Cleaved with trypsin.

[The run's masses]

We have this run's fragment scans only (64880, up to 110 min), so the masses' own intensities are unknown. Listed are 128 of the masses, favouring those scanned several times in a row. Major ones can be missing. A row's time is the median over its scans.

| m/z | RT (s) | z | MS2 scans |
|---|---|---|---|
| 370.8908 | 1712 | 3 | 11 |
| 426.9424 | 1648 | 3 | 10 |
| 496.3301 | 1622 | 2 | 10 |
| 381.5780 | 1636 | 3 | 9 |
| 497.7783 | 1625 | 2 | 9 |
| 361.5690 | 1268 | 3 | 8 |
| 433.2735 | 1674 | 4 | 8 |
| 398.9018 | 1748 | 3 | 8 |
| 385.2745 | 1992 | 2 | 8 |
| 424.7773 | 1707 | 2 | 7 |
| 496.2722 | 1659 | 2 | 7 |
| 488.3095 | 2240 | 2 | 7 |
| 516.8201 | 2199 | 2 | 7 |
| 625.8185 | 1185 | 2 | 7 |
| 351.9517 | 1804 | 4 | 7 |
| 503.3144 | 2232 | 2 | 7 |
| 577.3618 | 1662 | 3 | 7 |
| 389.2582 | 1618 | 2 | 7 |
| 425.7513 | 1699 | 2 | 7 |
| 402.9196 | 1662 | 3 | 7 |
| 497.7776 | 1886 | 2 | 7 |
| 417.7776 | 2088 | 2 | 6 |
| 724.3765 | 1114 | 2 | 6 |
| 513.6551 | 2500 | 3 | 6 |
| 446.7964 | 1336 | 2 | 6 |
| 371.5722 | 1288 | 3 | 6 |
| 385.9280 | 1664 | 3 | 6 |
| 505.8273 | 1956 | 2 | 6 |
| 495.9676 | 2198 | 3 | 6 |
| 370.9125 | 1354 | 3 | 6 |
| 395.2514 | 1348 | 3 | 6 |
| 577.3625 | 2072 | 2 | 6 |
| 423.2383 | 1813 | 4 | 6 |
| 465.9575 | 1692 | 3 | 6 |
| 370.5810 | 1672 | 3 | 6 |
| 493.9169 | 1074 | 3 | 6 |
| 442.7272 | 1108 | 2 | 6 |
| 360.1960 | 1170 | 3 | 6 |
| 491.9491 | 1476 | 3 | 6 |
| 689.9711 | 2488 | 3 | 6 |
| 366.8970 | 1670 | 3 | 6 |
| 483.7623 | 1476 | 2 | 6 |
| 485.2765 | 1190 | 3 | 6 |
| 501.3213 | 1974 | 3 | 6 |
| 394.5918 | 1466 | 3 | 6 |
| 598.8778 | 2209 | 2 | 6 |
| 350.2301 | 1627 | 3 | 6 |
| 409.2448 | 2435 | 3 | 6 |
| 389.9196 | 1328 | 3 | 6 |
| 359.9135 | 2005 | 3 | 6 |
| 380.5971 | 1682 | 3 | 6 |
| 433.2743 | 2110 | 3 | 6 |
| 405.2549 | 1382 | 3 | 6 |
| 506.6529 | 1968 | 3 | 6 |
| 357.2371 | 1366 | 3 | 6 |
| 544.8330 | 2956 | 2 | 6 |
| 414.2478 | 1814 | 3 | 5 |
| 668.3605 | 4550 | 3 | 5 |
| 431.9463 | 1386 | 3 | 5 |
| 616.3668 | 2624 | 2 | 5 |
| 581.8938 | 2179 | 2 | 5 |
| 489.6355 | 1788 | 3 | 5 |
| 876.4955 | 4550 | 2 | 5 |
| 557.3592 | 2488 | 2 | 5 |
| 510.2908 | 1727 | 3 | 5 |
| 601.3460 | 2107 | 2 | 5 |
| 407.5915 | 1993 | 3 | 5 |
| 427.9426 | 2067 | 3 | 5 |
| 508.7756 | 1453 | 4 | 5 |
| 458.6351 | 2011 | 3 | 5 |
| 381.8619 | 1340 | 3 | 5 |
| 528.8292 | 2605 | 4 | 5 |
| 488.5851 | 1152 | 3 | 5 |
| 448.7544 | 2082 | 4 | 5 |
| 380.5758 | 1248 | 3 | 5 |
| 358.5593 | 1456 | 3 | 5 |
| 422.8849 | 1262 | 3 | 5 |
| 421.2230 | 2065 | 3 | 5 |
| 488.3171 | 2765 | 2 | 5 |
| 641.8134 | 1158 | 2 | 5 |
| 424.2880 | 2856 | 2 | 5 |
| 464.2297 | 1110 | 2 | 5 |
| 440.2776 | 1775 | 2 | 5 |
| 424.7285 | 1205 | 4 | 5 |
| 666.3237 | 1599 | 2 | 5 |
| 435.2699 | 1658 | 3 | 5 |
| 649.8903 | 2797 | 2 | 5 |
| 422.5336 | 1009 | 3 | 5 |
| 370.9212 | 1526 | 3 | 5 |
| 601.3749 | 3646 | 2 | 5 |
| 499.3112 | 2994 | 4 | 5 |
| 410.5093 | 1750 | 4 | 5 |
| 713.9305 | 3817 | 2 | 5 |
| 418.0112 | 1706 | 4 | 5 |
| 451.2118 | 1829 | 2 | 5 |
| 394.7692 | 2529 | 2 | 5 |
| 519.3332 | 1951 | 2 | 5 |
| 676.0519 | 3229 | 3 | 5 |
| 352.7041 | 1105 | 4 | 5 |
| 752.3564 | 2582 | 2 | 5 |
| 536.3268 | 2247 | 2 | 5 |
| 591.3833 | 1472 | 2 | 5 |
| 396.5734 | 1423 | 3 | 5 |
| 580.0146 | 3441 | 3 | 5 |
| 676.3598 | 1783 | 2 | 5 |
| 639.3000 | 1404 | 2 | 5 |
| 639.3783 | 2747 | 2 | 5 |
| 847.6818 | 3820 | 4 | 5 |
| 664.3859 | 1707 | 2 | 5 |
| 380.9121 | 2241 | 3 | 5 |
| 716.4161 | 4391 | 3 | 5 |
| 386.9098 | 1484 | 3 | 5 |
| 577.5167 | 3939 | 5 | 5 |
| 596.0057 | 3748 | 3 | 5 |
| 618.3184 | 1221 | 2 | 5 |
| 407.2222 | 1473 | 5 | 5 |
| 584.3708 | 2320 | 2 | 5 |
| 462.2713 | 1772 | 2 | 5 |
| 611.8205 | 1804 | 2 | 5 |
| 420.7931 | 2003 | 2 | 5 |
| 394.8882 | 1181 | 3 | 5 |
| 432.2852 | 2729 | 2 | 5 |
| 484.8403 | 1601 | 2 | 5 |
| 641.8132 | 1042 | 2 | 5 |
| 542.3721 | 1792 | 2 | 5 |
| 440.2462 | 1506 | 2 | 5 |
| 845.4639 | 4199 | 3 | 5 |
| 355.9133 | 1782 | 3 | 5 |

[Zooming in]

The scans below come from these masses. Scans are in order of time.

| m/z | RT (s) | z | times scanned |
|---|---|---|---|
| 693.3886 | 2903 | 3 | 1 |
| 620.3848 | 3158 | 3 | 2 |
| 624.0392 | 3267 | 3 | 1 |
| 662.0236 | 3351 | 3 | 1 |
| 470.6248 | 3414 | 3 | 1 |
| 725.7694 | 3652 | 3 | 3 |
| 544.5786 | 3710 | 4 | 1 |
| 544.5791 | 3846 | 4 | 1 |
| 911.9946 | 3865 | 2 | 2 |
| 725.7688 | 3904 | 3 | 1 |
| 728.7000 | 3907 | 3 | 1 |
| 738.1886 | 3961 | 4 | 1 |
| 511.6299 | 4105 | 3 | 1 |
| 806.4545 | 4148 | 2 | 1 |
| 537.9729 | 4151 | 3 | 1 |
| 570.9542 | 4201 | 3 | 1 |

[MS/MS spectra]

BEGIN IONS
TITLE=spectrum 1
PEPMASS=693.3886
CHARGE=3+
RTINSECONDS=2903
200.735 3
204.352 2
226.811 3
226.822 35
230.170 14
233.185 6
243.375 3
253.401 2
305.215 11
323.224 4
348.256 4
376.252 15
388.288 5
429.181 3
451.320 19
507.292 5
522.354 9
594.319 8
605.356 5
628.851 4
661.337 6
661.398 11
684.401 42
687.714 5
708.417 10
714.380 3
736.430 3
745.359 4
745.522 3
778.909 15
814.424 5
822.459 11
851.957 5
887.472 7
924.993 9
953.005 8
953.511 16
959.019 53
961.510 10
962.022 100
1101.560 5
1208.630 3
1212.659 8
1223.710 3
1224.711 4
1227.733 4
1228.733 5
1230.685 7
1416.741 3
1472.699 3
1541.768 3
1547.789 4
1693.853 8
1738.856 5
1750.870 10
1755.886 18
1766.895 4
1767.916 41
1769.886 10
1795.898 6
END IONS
Fragment ions: 451.320 = y1 | 522.354 = y2 | 708.417 = y4 | 822.459 = y5 | 851.957 = y10++ | 376.252 = b1 | 507.292 = b2 | 628.851 = b6++ | 714.380 = b8++ | 778.909 = b9++ | 814.424 = b10++ | 684.401 = y7-H2O++ | 348.256 = a1 | 687.714 = p-NH3+++ | 305.215 = whole tag
Best candidate: [TMTpro]-AMGEMK[TMTpro]NGEAK[TMTpro] 98%

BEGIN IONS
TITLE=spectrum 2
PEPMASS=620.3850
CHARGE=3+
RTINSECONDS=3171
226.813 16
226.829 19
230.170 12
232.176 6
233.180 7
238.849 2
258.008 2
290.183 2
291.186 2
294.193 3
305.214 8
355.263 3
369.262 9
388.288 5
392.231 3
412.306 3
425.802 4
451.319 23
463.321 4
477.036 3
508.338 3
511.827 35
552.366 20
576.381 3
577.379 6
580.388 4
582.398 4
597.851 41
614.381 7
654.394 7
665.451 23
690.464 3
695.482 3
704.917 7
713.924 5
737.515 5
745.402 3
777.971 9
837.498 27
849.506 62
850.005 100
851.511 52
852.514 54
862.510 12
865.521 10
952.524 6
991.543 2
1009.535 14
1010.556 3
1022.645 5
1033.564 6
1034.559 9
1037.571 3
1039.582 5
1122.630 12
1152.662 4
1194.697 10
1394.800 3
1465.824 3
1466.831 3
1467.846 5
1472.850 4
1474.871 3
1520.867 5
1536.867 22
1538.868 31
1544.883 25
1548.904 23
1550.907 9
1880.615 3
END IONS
Fragment ions: 451.319 = y1 | 552.366 = y2 | 665.451 = y3 | 837.498 = y5 | 952.524 = y6 | 1122.630 = y8 | 737.515 = b1 | 369.262 = b1++ | 425.802 = b2++ | 1022.645 = b4 | 511.827 = b4++ | 1194.697 = b6 | 597.851 = b6++ | 654.394 = b7++ | 704.917 = b8++ | 991.543 = y7-H2O | 614.381 = p-H2O+++ | 305.214 = whole tag
Best candidate: [TMTpro]-K[TMTpro]LGDGDITK[TMTpro] 99%

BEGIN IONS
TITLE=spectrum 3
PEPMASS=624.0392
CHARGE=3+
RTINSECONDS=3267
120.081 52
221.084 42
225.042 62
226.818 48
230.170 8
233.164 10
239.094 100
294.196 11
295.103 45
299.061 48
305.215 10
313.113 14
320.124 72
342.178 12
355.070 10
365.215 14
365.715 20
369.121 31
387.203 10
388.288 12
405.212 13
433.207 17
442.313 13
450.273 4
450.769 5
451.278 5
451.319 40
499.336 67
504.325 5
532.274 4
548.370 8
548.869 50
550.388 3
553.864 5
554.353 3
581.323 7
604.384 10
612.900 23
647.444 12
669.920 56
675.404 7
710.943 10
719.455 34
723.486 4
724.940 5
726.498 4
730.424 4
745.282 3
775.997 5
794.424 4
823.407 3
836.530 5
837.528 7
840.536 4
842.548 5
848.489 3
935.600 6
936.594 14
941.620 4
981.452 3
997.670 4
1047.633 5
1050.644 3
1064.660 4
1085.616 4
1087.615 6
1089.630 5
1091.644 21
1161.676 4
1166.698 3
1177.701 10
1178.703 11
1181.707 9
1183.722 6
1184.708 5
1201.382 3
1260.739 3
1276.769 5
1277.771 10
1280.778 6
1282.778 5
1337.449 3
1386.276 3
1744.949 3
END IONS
Fragment ions: 451.319 = y1 | 442.313 = y2++ | 997.670 = y3 | 499.336 = y3++ | 548.869 = y4++ | 612.900 = y5++ | 669.920 = y6++ | 719.455 = y7++ | 775.997 = y8++ | 320.124 = b3 | 433.207 = b4 | 532.274 = b5 | 604.384 = y5-NH3++ | 710.943 = y7-NH3++ | 405.212 = a4 | 342.178 = VNQ internal | 120.081 = imm(F) | 305.215 = whole tag
Best candidate: GDFIVNQVNK[TMTpro]K[TMTpro] 99%

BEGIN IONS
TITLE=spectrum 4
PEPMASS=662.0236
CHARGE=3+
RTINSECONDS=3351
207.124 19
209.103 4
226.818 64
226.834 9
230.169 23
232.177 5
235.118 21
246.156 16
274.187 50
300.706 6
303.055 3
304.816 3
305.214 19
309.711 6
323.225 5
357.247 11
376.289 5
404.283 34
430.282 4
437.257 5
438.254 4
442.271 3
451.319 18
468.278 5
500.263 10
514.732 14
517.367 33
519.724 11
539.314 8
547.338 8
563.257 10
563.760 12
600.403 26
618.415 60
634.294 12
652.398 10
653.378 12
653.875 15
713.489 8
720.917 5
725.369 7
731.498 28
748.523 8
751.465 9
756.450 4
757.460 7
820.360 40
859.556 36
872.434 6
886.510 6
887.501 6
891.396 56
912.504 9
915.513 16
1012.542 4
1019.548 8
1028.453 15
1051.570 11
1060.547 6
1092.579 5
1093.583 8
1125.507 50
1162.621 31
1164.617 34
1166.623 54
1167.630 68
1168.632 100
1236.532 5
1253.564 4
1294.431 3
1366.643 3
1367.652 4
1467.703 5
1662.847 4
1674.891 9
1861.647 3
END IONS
Fragment ions: 246.156 = y2 | 634.294 = y5 | 820.360 = y7 | 891.396 = y8 | 1028.453 = y9 | 514.732 = y9++ | 1125.507 = y10 | 563.257 = y10++ | 1253.564 = y11 | 1366.643 = y12 | 1467.703 = y13 | 404.283 = b1 | 517.367 = b2 | 618.415 = b3 | 731.498 = b4 | 859.556 = b5 | 547.338 = b7++ | 1236.532 = y11-NH3 | 600.403 = b3-H2O | 713.489 = b4-H2O | 376.289 = a1 | 305.214 = whole tag | 563.760 = y10++ M+1 | 1367.652 = y12 M+1
Best candidate: [TMTpro]-VITLQPHAGEMQEAR 99%

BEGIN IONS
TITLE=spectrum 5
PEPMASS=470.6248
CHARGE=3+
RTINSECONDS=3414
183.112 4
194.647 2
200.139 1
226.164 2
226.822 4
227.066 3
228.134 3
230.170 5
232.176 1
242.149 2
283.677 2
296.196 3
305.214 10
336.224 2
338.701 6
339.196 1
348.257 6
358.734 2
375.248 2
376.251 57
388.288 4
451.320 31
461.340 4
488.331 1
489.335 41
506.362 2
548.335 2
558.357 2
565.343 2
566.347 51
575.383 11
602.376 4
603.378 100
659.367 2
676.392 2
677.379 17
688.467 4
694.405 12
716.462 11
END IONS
Fragment ions: 451.320 = y1 | 226.164 = y1++ | 566.347 = y2 | 283.677 = y2++ | 694.405 = y3 | 376.251 = b1 | 489.335 = b2 | 603.378 = b3 | 716.462 = b4 | 548.335 = y2-H2O | 676.392 = y3-H2O | 677.379 = y3-NH3 | 338.701 = y3-H2O++ | 339.196 = y3-NH3++ | 348.257 = a1 | 461.340 = a2 | 575.383 = a3 | 688.467 = a4 | 200.139 = LN-CO internal | 228.134 = LN internal | 242.149 = LQ internal | 305.214 = whole tag
Best candidate: [TMTpro]-ALNLQDK[TMTpro] 99%

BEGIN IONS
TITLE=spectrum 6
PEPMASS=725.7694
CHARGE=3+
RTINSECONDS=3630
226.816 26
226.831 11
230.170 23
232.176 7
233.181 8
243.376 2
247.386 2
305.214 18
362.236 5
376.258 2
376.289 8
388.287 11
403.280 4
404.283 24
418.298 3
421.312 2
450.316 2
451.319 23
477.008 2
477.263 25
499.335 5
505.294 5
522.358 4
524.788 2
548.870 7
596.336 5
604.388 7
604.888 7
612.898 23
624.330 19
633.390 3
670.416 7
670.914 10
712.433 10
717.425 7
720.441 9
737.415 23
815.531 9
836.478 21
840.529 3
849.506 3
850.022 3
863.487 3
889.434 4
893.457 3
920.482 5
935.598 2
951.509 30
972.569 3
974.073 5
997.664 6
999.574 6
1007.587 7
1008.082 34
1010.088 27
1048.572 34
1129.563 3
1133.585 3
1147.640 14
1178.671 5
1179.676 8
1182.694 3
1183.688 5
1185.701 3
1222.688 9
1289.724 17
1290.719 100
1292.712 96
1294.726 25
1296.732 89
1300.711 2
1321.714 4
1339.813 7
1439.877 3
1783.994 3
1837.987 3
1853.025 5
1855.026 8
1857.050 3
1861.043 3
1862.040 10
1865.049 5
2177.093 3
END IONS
Against scan 3, the neutral mass is about 305.19 Da heavier. Shared peaks include that scan's y1, y3, y3++, y4++ and y5++.
Fragment ions: 451.319 = y1 | 997.664 = y3 | 499.335 = y3++ | 548.870 = y4++ | 612.898 = y5++ | 1339.813 = y6 | 670.416 = y6++ | 850.022 = y9++ | 362.236 = b1 | 477.263 = b2 | 624.330 = b3 | 737.415 = b4 | 836.478 = b5 | 951.509 = b6 | 604.388 = y5-NH3++ | 596.336 = a3 | 305.214 = whole tag | 604.888 = y5-NH3++ M+1 | 670.914 = y6++ M+1
Best candidate: [TMTpro]-GDFIVN[Deamidated]QVNK[TMTpro]K[TMTpro] 99%

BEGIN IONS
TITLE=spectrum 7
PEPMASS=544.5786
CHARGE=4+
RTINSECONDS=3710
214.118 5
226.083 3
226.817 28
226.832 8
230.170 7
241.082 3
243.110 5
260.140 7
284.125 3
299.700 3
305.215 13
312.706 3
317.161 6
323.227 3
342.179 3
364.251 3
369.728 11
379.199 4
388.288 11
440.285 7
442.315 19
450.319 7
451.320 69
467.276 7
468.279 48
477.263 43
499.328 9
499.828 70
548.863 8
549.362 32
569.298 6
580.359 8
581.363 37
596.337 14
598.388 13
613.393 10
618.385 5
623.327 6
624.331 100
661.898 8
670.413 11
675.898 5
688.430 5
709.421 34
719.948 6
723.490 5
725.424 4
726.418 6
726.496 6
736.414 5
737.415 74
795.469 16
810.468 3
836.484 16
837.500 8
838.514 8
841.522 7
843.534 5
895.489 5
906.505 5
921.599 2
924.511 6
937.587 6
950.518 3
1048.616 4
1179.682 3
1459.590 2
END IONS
Same neutral mass as scan 6, at another charge. A modification may sit on another residue here, which would move the fragments between the two sites. Shared peaks include that scan's b2, b3, b4, b5, y1 and y6++.
Fragment ions: 451.320 = y1 | 442.315 = y2++ | 499.828 = y3++ | 549.362 = y4++ | 613.393 = y5++ | 670.413 = y6++ | 719.948 = y7++ | 477.263 = b2 | 624.331 = b3 | 737.415 = b4 | 836.484 = b5 | 950.518 = b6 | 661.898 = y6-NH3++ | 596.337 = a3 | 709.421 = a4 | 214.118 = VN internal | 243.110 = NQ internal | 342.179 = VNQ internal | 305.215 = whole tag
Best candidate: [TMTpro]-GDFIVNQVN[Deamidated]K[TMTpro]K[TMTpro] 98%

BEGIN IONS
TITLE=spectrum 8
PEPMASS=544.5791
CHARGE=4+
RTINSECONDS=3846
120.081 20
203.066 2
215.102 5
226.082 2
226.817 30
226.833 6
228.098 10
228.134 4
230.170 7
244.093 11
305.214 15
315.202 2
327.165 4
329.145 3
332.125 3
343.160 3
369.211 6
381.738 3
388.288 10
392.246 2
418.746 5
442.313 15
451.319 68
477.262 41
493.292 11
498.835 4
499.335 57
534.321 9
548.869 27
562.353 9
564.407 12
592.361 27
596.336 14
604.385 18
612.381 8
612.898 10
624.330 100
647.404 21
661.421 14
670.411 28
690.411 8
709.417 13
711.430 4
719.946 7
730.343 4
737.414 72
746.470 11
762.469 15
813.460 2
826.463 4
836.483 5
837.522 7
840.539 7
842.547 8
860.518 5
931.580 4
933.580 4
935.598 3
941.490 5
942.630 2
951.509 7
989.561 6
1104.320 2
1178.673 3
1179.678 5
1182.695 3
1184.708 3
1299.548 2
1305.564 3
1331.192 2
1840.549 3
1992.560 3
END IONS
Same neutral mass as scan 6, in a different charge state, but 4 min later. Shared peaks include that scan's b4, b5, b6, y1, y3++, y4++, y5++ and y6++.
Fragment ions: 451.319 = y1 | 442.313 = y2++ | 499.335 = y3++ | 548.869 = y4++ | 612.898 = y5++ | 670.411 = y6++ | 719.946 = y7++ | 477.262 = b2 | 624.330 = b3 | 737.414 = b4 | 836.483 = b5 | 951.509 = b6 | 604.385 = y5-NH3++ | 711.430 = y7-NH3++ | 596.336 = a3 | 709.417 = a4 | 215.102 = VN[Deamidated] internal | 228.134 = QV internal | 244.093 = N[Deamidated]Q internal | 343.160 = VN[Deamidated]Q internal | 120.081 = imm(F) | 305.214 = whole tag
Best candidate: [TMTpro]-GDFIVN[Deamidated]QVNK[TMTpro]K[TMTpro] 99%

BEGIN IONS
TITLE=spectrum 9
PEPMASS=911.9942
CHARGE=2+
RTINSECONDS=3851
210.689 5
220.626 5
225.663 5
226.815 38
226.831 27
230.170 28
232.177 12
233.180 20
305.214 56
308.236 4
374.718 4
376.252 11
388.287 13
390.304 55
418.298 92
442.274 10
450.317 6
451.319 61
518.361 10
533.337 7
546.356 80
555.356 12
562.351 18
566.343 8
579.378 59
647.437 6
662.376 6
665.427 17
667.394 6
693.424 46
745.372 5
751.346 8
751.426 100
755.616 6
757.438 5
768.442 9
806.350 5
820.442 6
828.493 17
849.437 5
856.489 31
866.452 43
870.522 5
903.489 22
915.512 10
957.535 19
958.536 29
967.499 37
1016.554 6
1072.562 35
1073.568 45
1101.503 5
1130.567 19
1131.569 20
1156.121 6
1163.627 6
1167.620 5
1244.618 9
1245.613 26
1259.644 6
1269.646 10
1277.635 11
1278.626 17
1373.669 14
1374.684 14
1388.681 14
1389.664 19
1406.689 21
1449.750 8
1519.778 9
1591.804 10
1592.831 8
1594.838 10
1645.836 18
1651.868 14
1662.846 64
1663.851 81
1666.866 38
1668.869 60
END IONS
Fragment ions: 451.319 = y1 | 579.378 = y2 | 751.426 = y4 | 866.452 = y5 | 967.499 = y6 | 1130.567 = y7 | 1277.635 = y8 | 418.298 = b1 | 546.356 = b2 | 693.424 = b3 | 856.489 = b4 | 957.535 = b5 | 1072.562 = b6 | 1244.618 = b8 | 562.351 = y2-NH3 | 390.304 = a1 | 518.361 = a2 | 665.427 = a3 | 828.493 = a4 | 903.489 = p-NH3++ | 305.214 = whole tag | 1073.568 = b6 M+1 | 1131.569 = y7 M+1
Best candidate: [TMTpro]-IQFYTN[Deamidated]GDQK[TMTpro] 99%

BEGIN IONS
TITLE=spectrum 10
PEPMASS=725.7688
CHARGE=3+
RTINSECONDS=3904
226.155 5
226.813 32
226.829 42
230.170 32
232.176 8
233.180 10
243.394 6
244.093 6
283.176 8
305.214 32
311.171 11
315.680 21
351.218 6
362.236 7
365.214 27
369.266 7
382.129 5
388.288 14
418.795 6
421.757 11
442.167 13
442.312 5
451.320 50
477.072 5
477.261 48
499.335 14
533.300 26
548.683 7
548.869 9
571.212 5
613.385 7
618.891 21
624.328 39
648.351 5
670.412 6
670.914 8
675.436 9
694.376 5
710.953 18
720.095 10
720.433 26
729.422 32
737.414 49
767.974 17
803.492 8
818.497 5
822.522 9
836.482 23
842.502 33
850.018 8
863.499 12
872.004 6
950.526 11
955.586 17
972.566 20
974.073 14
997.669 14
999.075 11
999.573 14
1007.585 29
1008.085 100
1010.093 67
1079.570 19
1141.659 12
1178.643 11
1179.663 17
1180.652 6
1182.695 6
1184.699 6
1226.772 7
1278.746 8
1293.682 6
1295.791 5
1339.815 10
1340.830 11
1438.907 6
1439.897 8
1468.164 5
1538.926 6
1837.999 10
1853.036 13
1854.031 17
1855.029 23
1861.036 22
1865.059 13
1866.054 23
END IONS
Same neutral mass as scan 7, at another charge, but 3 min later. A modification may sit on another residue here, which would move the fragments between the two sites. The peaks in common include scan 7's b3, b4, b5, b6, y1, y2++, y5++ and y6++.
Fragment ions: 451.320 = y1 | 442.312 = y2++ | 997.669 = y3 | 499.335 = y3++ | 548.869 = y4++ | 613.385 = y5++ | 1339.815 = y6 | 670.412 = y6++ | 850.018 = y9++ | 362.236 = b1 | 477.261 = b2 | 624.328 = b3 | 737.414 = b4 | 836.482 = b5 | 950.526 = b6 | 1079.570 = b7 | 1178.643 = b8 | 767.974 = y8-NH3++ | 720.095 = p-NH3+++ | 305.214 = whole tag | 670.914 = y6++ M+1 | 720.433 = p-NH3+++ M+1
Best candidate: [TMTpro]-GDFIVNQ[Deamidated]VNK[TMTpro]K[TMTpro] 98%

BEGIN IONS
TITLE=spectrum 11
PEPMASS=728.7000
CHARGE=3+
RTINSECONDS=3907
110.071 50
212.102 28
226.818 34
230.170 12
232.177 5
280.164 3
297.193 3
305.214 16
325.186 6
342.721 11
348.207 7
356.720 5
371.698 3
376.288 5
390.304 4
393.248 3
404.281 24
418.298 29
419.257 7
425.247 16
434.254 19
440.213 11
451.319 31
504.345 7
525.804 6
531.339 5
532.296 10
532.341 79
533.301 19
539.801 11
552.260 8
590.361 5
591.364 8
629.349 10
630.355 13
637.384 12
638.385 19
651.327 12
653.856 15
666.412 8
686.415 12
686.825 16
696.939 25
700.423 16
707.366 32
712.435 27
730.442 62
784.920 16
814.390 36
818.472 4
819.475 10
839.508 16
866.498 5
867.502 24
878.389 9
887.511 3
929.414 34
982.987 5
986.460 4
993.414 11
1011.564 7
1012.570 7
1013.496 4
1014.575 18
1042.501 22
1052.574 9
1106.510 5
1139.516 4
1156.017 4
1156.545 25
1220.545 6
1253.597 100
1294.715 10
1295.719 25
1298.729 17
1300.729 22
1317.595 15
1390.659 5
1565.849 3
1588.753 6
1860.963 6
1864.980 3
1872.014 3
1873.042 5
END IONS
Fragment ions: 878.389 = y6 | 993.414 = y7 | 1106.510 = y8 | 1220.545 = y9 | 1317.595 = y10 | 418.298 = b1 | 532.341 = b2 | 730.442 = b4 | 867.502 = b5 | 434.254 = b5++ | 539.801 = b7++ | 653.856 = b9++ | 784.920 = b11++ | 552.260 = y4-CH4SO | 651.327 = y5-CH4SO | 814.390 = y6-CH4SO | 929.414 = y7-CH4SO | 1042.501 = y8-CH4SO | 1156.545 = y9-CH4SO | 1253.597 = y10-CH4SO | 1390.659 = y11-CH4SO | 1588.753 = y13-CH4SO | 712.435 = b4-H2O | 425.247 = b5-H2O++ | 390.304 = a1 | 504.345 = a2 | 839.508 = a5 | 707.366 = p-CH4SO+++ | 325.186 = PNI internal | 440.213 = PNID internal | 110.071 = imm(H) | 305.214 = whole tag
Best candidate: [TMTpro]-LNPTHPNIDYVMYM[Oxidation]R 60% or [TMTpro]-LNPTHPNIDYVM[Oxidation]YMR 40%
The doubt is over which residue is modified.

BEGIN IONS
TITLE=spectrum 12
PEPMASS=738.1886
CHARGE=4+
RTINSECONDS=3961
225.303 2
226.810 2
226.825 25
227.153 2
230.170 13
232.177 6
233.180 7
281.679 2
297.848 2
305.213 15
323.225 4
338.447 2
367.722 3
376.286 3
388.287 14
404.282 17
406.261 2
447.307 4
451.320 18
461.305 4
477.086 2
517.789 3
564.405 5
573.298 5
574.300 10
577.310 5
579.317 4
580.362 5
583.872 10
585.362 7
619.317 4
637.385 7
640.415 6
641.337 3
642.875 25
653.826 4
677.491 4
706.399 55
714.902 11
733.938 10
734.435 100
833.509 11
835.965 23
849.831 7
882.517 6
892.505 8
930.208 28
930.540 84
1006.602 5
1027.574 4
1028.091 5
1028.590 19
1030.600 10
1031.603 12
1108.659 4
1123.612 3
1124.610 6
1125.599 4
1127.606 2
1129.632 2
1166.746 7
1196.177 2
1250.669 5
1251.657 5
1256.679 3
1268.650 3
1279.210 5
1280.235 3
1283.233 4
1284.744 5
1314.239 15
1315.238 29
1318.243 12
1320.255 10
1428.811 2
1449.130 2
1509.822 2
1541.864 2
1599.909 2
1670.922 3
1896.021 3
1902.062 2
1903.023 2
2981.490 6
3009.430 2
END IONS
Fragment ions: 451.320 = y1 | 580.362 = y2 | 637.385 = y3 | 734.435 = y4 | 367.722 = y4++ | 1166.746 = y5 | 583.872 = y5++ | 640.415 = y6++ | 833.509 = y10++ | 404.282 = b1 | 461.305 = b2 | 447.307 = b3++ | 585.362 = b5++ | 1284.744 = b6 | 642.875 = b6++ | 714.902 = b8++ | 1670.922 = b10 | 835.965 = b10++ | 892.505 = b11++ | 1108.659 = b12++ | 281.679 = y2-H2O++ | 376.286 = a1 | 733.938 = p-NH3++++ | 305.213 = whole tag
Best candidate: [TMTpro]-VGK[TMTpro]FEN[Deamidated]GSIEIK[TMTpro]PGEK[TMTpro] 99%

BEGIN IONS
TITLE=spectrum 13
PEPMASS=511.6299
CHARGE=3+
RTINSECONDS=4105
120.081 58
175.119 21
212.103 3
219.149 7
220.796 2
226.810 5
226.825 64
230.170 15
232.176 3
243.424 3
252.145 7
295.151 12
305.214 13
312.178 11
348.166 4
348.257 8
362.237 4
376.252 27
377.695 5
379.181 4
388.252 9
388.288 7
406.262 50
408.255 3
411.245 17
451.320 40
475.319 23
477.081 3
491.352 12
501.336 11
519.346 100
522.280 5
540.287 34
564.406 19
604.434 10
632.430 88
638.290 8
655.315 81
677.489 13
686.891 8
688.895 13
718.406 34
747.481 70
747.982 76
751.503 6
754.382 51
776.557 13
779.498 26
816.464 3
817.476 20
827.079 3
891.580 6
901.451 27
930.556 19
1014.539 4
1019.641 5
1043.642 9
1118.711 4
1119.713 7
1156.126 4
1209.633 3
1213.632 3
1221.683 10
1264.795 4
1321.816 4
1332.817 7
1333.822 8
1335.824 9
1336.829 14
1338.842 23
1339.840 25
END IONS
Fragment ions: 175.119 = y1 | 312.178 = y2 | 411.245 = y3 | 540.287 = y4 | 655.315 = y5 | 754.382 = y6 | 377.695 = y6++ | 901.451 = y7 | 1014.539 = y8 | 406.262 = b1 | 519.346 = b2 | 632.430 = b3 | 779.498 = b4 | 295.151 = y2-NH3 | 522.280 = y4-H2O | 638.290 = y5-NH3 | 501.336 = b2-H2O | 491.352 = a2 | 604.434 = a3 | 751.503 = a4 | 120.081 = imm(F) | 305.214 = whole tag
Best candidate: [TMTpro]-TILFVDEVHR 99%

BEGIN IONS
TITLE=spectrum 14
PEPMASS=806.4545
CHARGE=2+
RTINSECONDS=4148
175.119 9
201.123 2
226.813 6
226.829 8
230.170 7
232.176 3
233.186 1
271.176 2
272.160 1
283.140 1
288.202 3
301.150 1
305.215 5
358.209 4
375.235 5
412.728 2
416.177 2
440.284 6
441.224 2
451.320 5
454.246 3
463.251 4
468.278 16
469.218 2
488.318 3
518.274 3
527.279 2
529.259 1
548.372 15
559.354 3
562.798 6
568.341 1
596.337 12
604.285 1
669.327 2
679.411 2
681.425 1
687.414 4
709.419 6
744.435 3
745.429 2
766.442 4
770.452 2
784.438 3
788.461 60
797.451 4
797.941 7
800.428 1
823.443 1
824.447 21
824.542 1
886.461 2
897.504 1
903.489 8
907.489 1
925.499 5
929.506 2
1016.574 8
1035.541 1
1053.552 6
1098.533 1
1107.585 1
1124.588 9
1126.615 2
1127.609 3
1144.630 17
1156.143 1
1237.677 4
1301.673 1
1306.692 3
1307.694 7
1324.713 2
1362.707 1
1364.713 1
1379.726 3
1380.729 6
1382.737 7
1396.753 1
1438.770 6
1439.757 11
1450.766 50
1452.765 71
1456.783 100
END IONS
Fragment ions: 175.119 = y1 | 288.202 = y2 | 375.235 = y3 | 488.318 = y4 | 559.354 = y5 | 687.414 = y6 | 788.461 = y7 | 903.489 = y8 | 1016.574 = y9 | 1144.630 = y10 | 468.278 = b1 | 596.337 = b2 | 709.419 = b3 | 824.447 = b4 | 925.499 = b5 | 1053.552 = b6 | 1124.588 = b7 | 1237.677 = b8 | 1324.713 = b9 | 271.176 = y2-NH3 | 358.209 = y3-NH3 | 770.452 = y7-H2O | 886.461 = y8-NH3 | 1126.615 = y10-H2O | 1127.609 = y10-NH3 | 907.489 = b5-H2O | 1035.541 = b6-H2O | 1306.692 = b9-H2O | 440.284 = a1 | 568.341 = a2 | 681.425 = a3 | 897.504 = a5 | 797.451 = p-H2O++ | 797.941 = p-NH3++ | 201.123 = LS internal | 272.160 = ALS internal | 283.140 = TQA-H2O internal | 301.150 = TQA internal | 416.177 = DTQA internal | 305.215 = whole tag
Best candidate: [TMTpro]-YQLDTQALSLR 99%

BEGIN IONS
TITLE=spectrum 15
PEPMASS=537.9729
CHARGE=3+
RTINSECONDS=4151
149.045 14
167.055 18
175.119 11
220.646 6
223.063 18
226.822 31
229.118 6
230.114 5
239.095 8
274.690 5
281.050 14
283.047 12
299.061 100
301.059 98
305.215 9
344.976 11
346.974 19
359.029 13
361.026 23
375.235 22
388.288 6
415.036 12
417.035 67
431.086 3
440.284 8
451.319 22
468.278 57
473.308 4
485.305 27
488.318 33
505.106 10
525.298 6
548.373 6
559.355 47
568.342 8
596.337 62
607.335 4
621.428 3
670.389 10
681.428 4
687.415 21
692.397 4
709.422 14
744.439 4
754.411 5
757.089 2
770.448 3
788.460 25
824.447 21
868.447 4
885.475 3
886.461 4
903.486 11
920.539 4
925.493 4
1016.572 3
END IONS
The same neutral mass as scan 14, in a different charge state and at about the same time. Recurring here: that scan's y1, y3, y4, y5, y6, y7, y8 and y9.
Fragment ions: 175.119 = y1 | 375.235 = y3 | 488.318 = y4 | 559.355 = y5 | 687.415 = y6 | 788.460 = y7 | 903.486 = y8 | 1016.572 = y9 | 468.278 = b1 | 596.337 = b2 | 709.422 = b3 | 824.447 = b4 | 925.493 = b5 | 670.389 = y6-NH3 | 770.448 = y7-H2O | 885.475 = y8-H2O | 886.461 = y8-NH3 | 692.397 = b3-NH3 | 440.284 = a1 | 568.342 = a2 | 681.428 = a3 | 305.215 = whole tag
Best candidate: [TMTpro]-YQLDTQALSLR 99%

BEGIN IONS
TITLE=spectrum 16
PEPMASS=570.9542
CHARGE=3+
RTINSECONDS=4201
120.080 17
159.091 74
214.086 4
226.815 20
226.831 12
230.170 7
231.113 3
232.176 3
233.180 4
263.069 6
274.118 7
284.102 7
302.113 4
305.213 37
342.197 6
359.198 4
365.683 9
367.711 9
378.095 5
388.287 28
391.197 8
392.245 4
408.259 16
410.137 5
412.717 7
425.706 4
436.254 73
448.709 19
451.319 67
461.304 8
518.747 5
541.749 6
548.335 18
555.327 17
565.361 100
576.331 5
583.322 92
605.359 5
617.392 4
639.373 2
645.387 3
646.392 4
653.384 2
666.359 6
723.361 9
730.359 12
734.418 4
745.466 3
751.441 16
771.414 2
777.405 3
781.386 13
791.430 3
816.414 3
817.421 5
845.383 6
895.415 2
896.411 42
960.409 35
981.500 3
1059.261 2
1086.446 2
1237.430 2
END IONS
Fragment ions: 451.319 = y1 | 565.361 = y2 | 751.441 = y3 | 981.500 = y5 | 436.254 = b1 | 583.322 = b2 | 730.359 = b3 | 845.383 = b4 | 960.409 = b5 | 548.335 = y2-NH3 | 734.418 = y3-NH3 | 367.711 = y3-NH3++ | 666.359 = b3-CH4SO | 781.386 = b4-CH4SO | 896.411 = b5-CH4SO | 408.259 = a1 | 555.327 = a2 | 263.069 = M[Oxidation]D internal | 274.118 = DW-CO internal | 302.113 = DW internal | 378.095 = M[Oxidation]DD internal | 410.137 = FM[Oxidation]D internal | 120.080 = imm(F) | 159.091 = imm(W) | 305.213 = whole tag
Best candidate: [TMTpro]-MFM[Oxidation]DDWNK[TMTpro] 99%

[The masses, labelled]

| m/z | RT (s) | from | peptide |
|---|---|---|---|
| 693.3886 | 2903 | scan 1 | [TMTpro]-AMGEMK[TMTpro]NGEAK[TMTpro] |
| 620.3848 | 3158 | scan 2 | [TMTpro]-K[TMTpro]LGDGDITK[TMTpro] |
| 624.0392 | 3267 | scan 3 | GDFIVNQVNK[TMTpro]K[TMTpro] |
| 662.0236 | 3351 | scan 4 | [TMTpro]-VITLQPHAGEMQEAR |
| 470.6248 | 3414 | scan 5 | [TMTpro]-ALNLQDK[TMTpro] |
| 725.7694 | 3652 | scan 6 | [TMTpro]-GDFIVN[Deamidated]QVNK[TMTpro]K[TMTpro] |
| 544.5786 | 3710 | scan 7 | [TMTpro]-GDFIVNQVN[Deamidated]K[TMTpro]K[TMTpro] |
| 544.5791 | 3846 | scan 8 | [TMTpro]-GDFIVN[Deamidated]QVNK[TMTpro]K[TMTpro] |
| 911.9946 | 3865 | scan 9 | [TMTpro]-IQFYTN[Deamidated]GDQK[TMTpro] |
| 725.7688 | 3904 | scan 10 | [TMTpro]-GDFIVNQ[Deamidated]VNK[TMTpro]K[TMTpro] |
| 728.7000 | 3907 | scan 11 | [TMTpro]-LNPTHPNIDYVMYM[Oxidation]R (site uncertain) |
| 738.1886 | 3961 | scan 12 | [TMTpro]-VGK[TMTpro]FEN[Deamidated]GSIEIK[TMTpro]PGEK[TMTpro] |
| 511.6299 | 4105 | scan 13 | [TMTpro]-TILFVDEVHR |
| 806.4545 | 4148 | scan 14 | [TMTpro]-YQLDTQALSLR |
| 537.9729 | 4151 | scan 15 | [TMTpro]-YQLDTQALSLR |
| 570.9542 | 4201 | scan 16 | [TMTpro]-MFM[Oxidation]DDWNK[TMTpro] |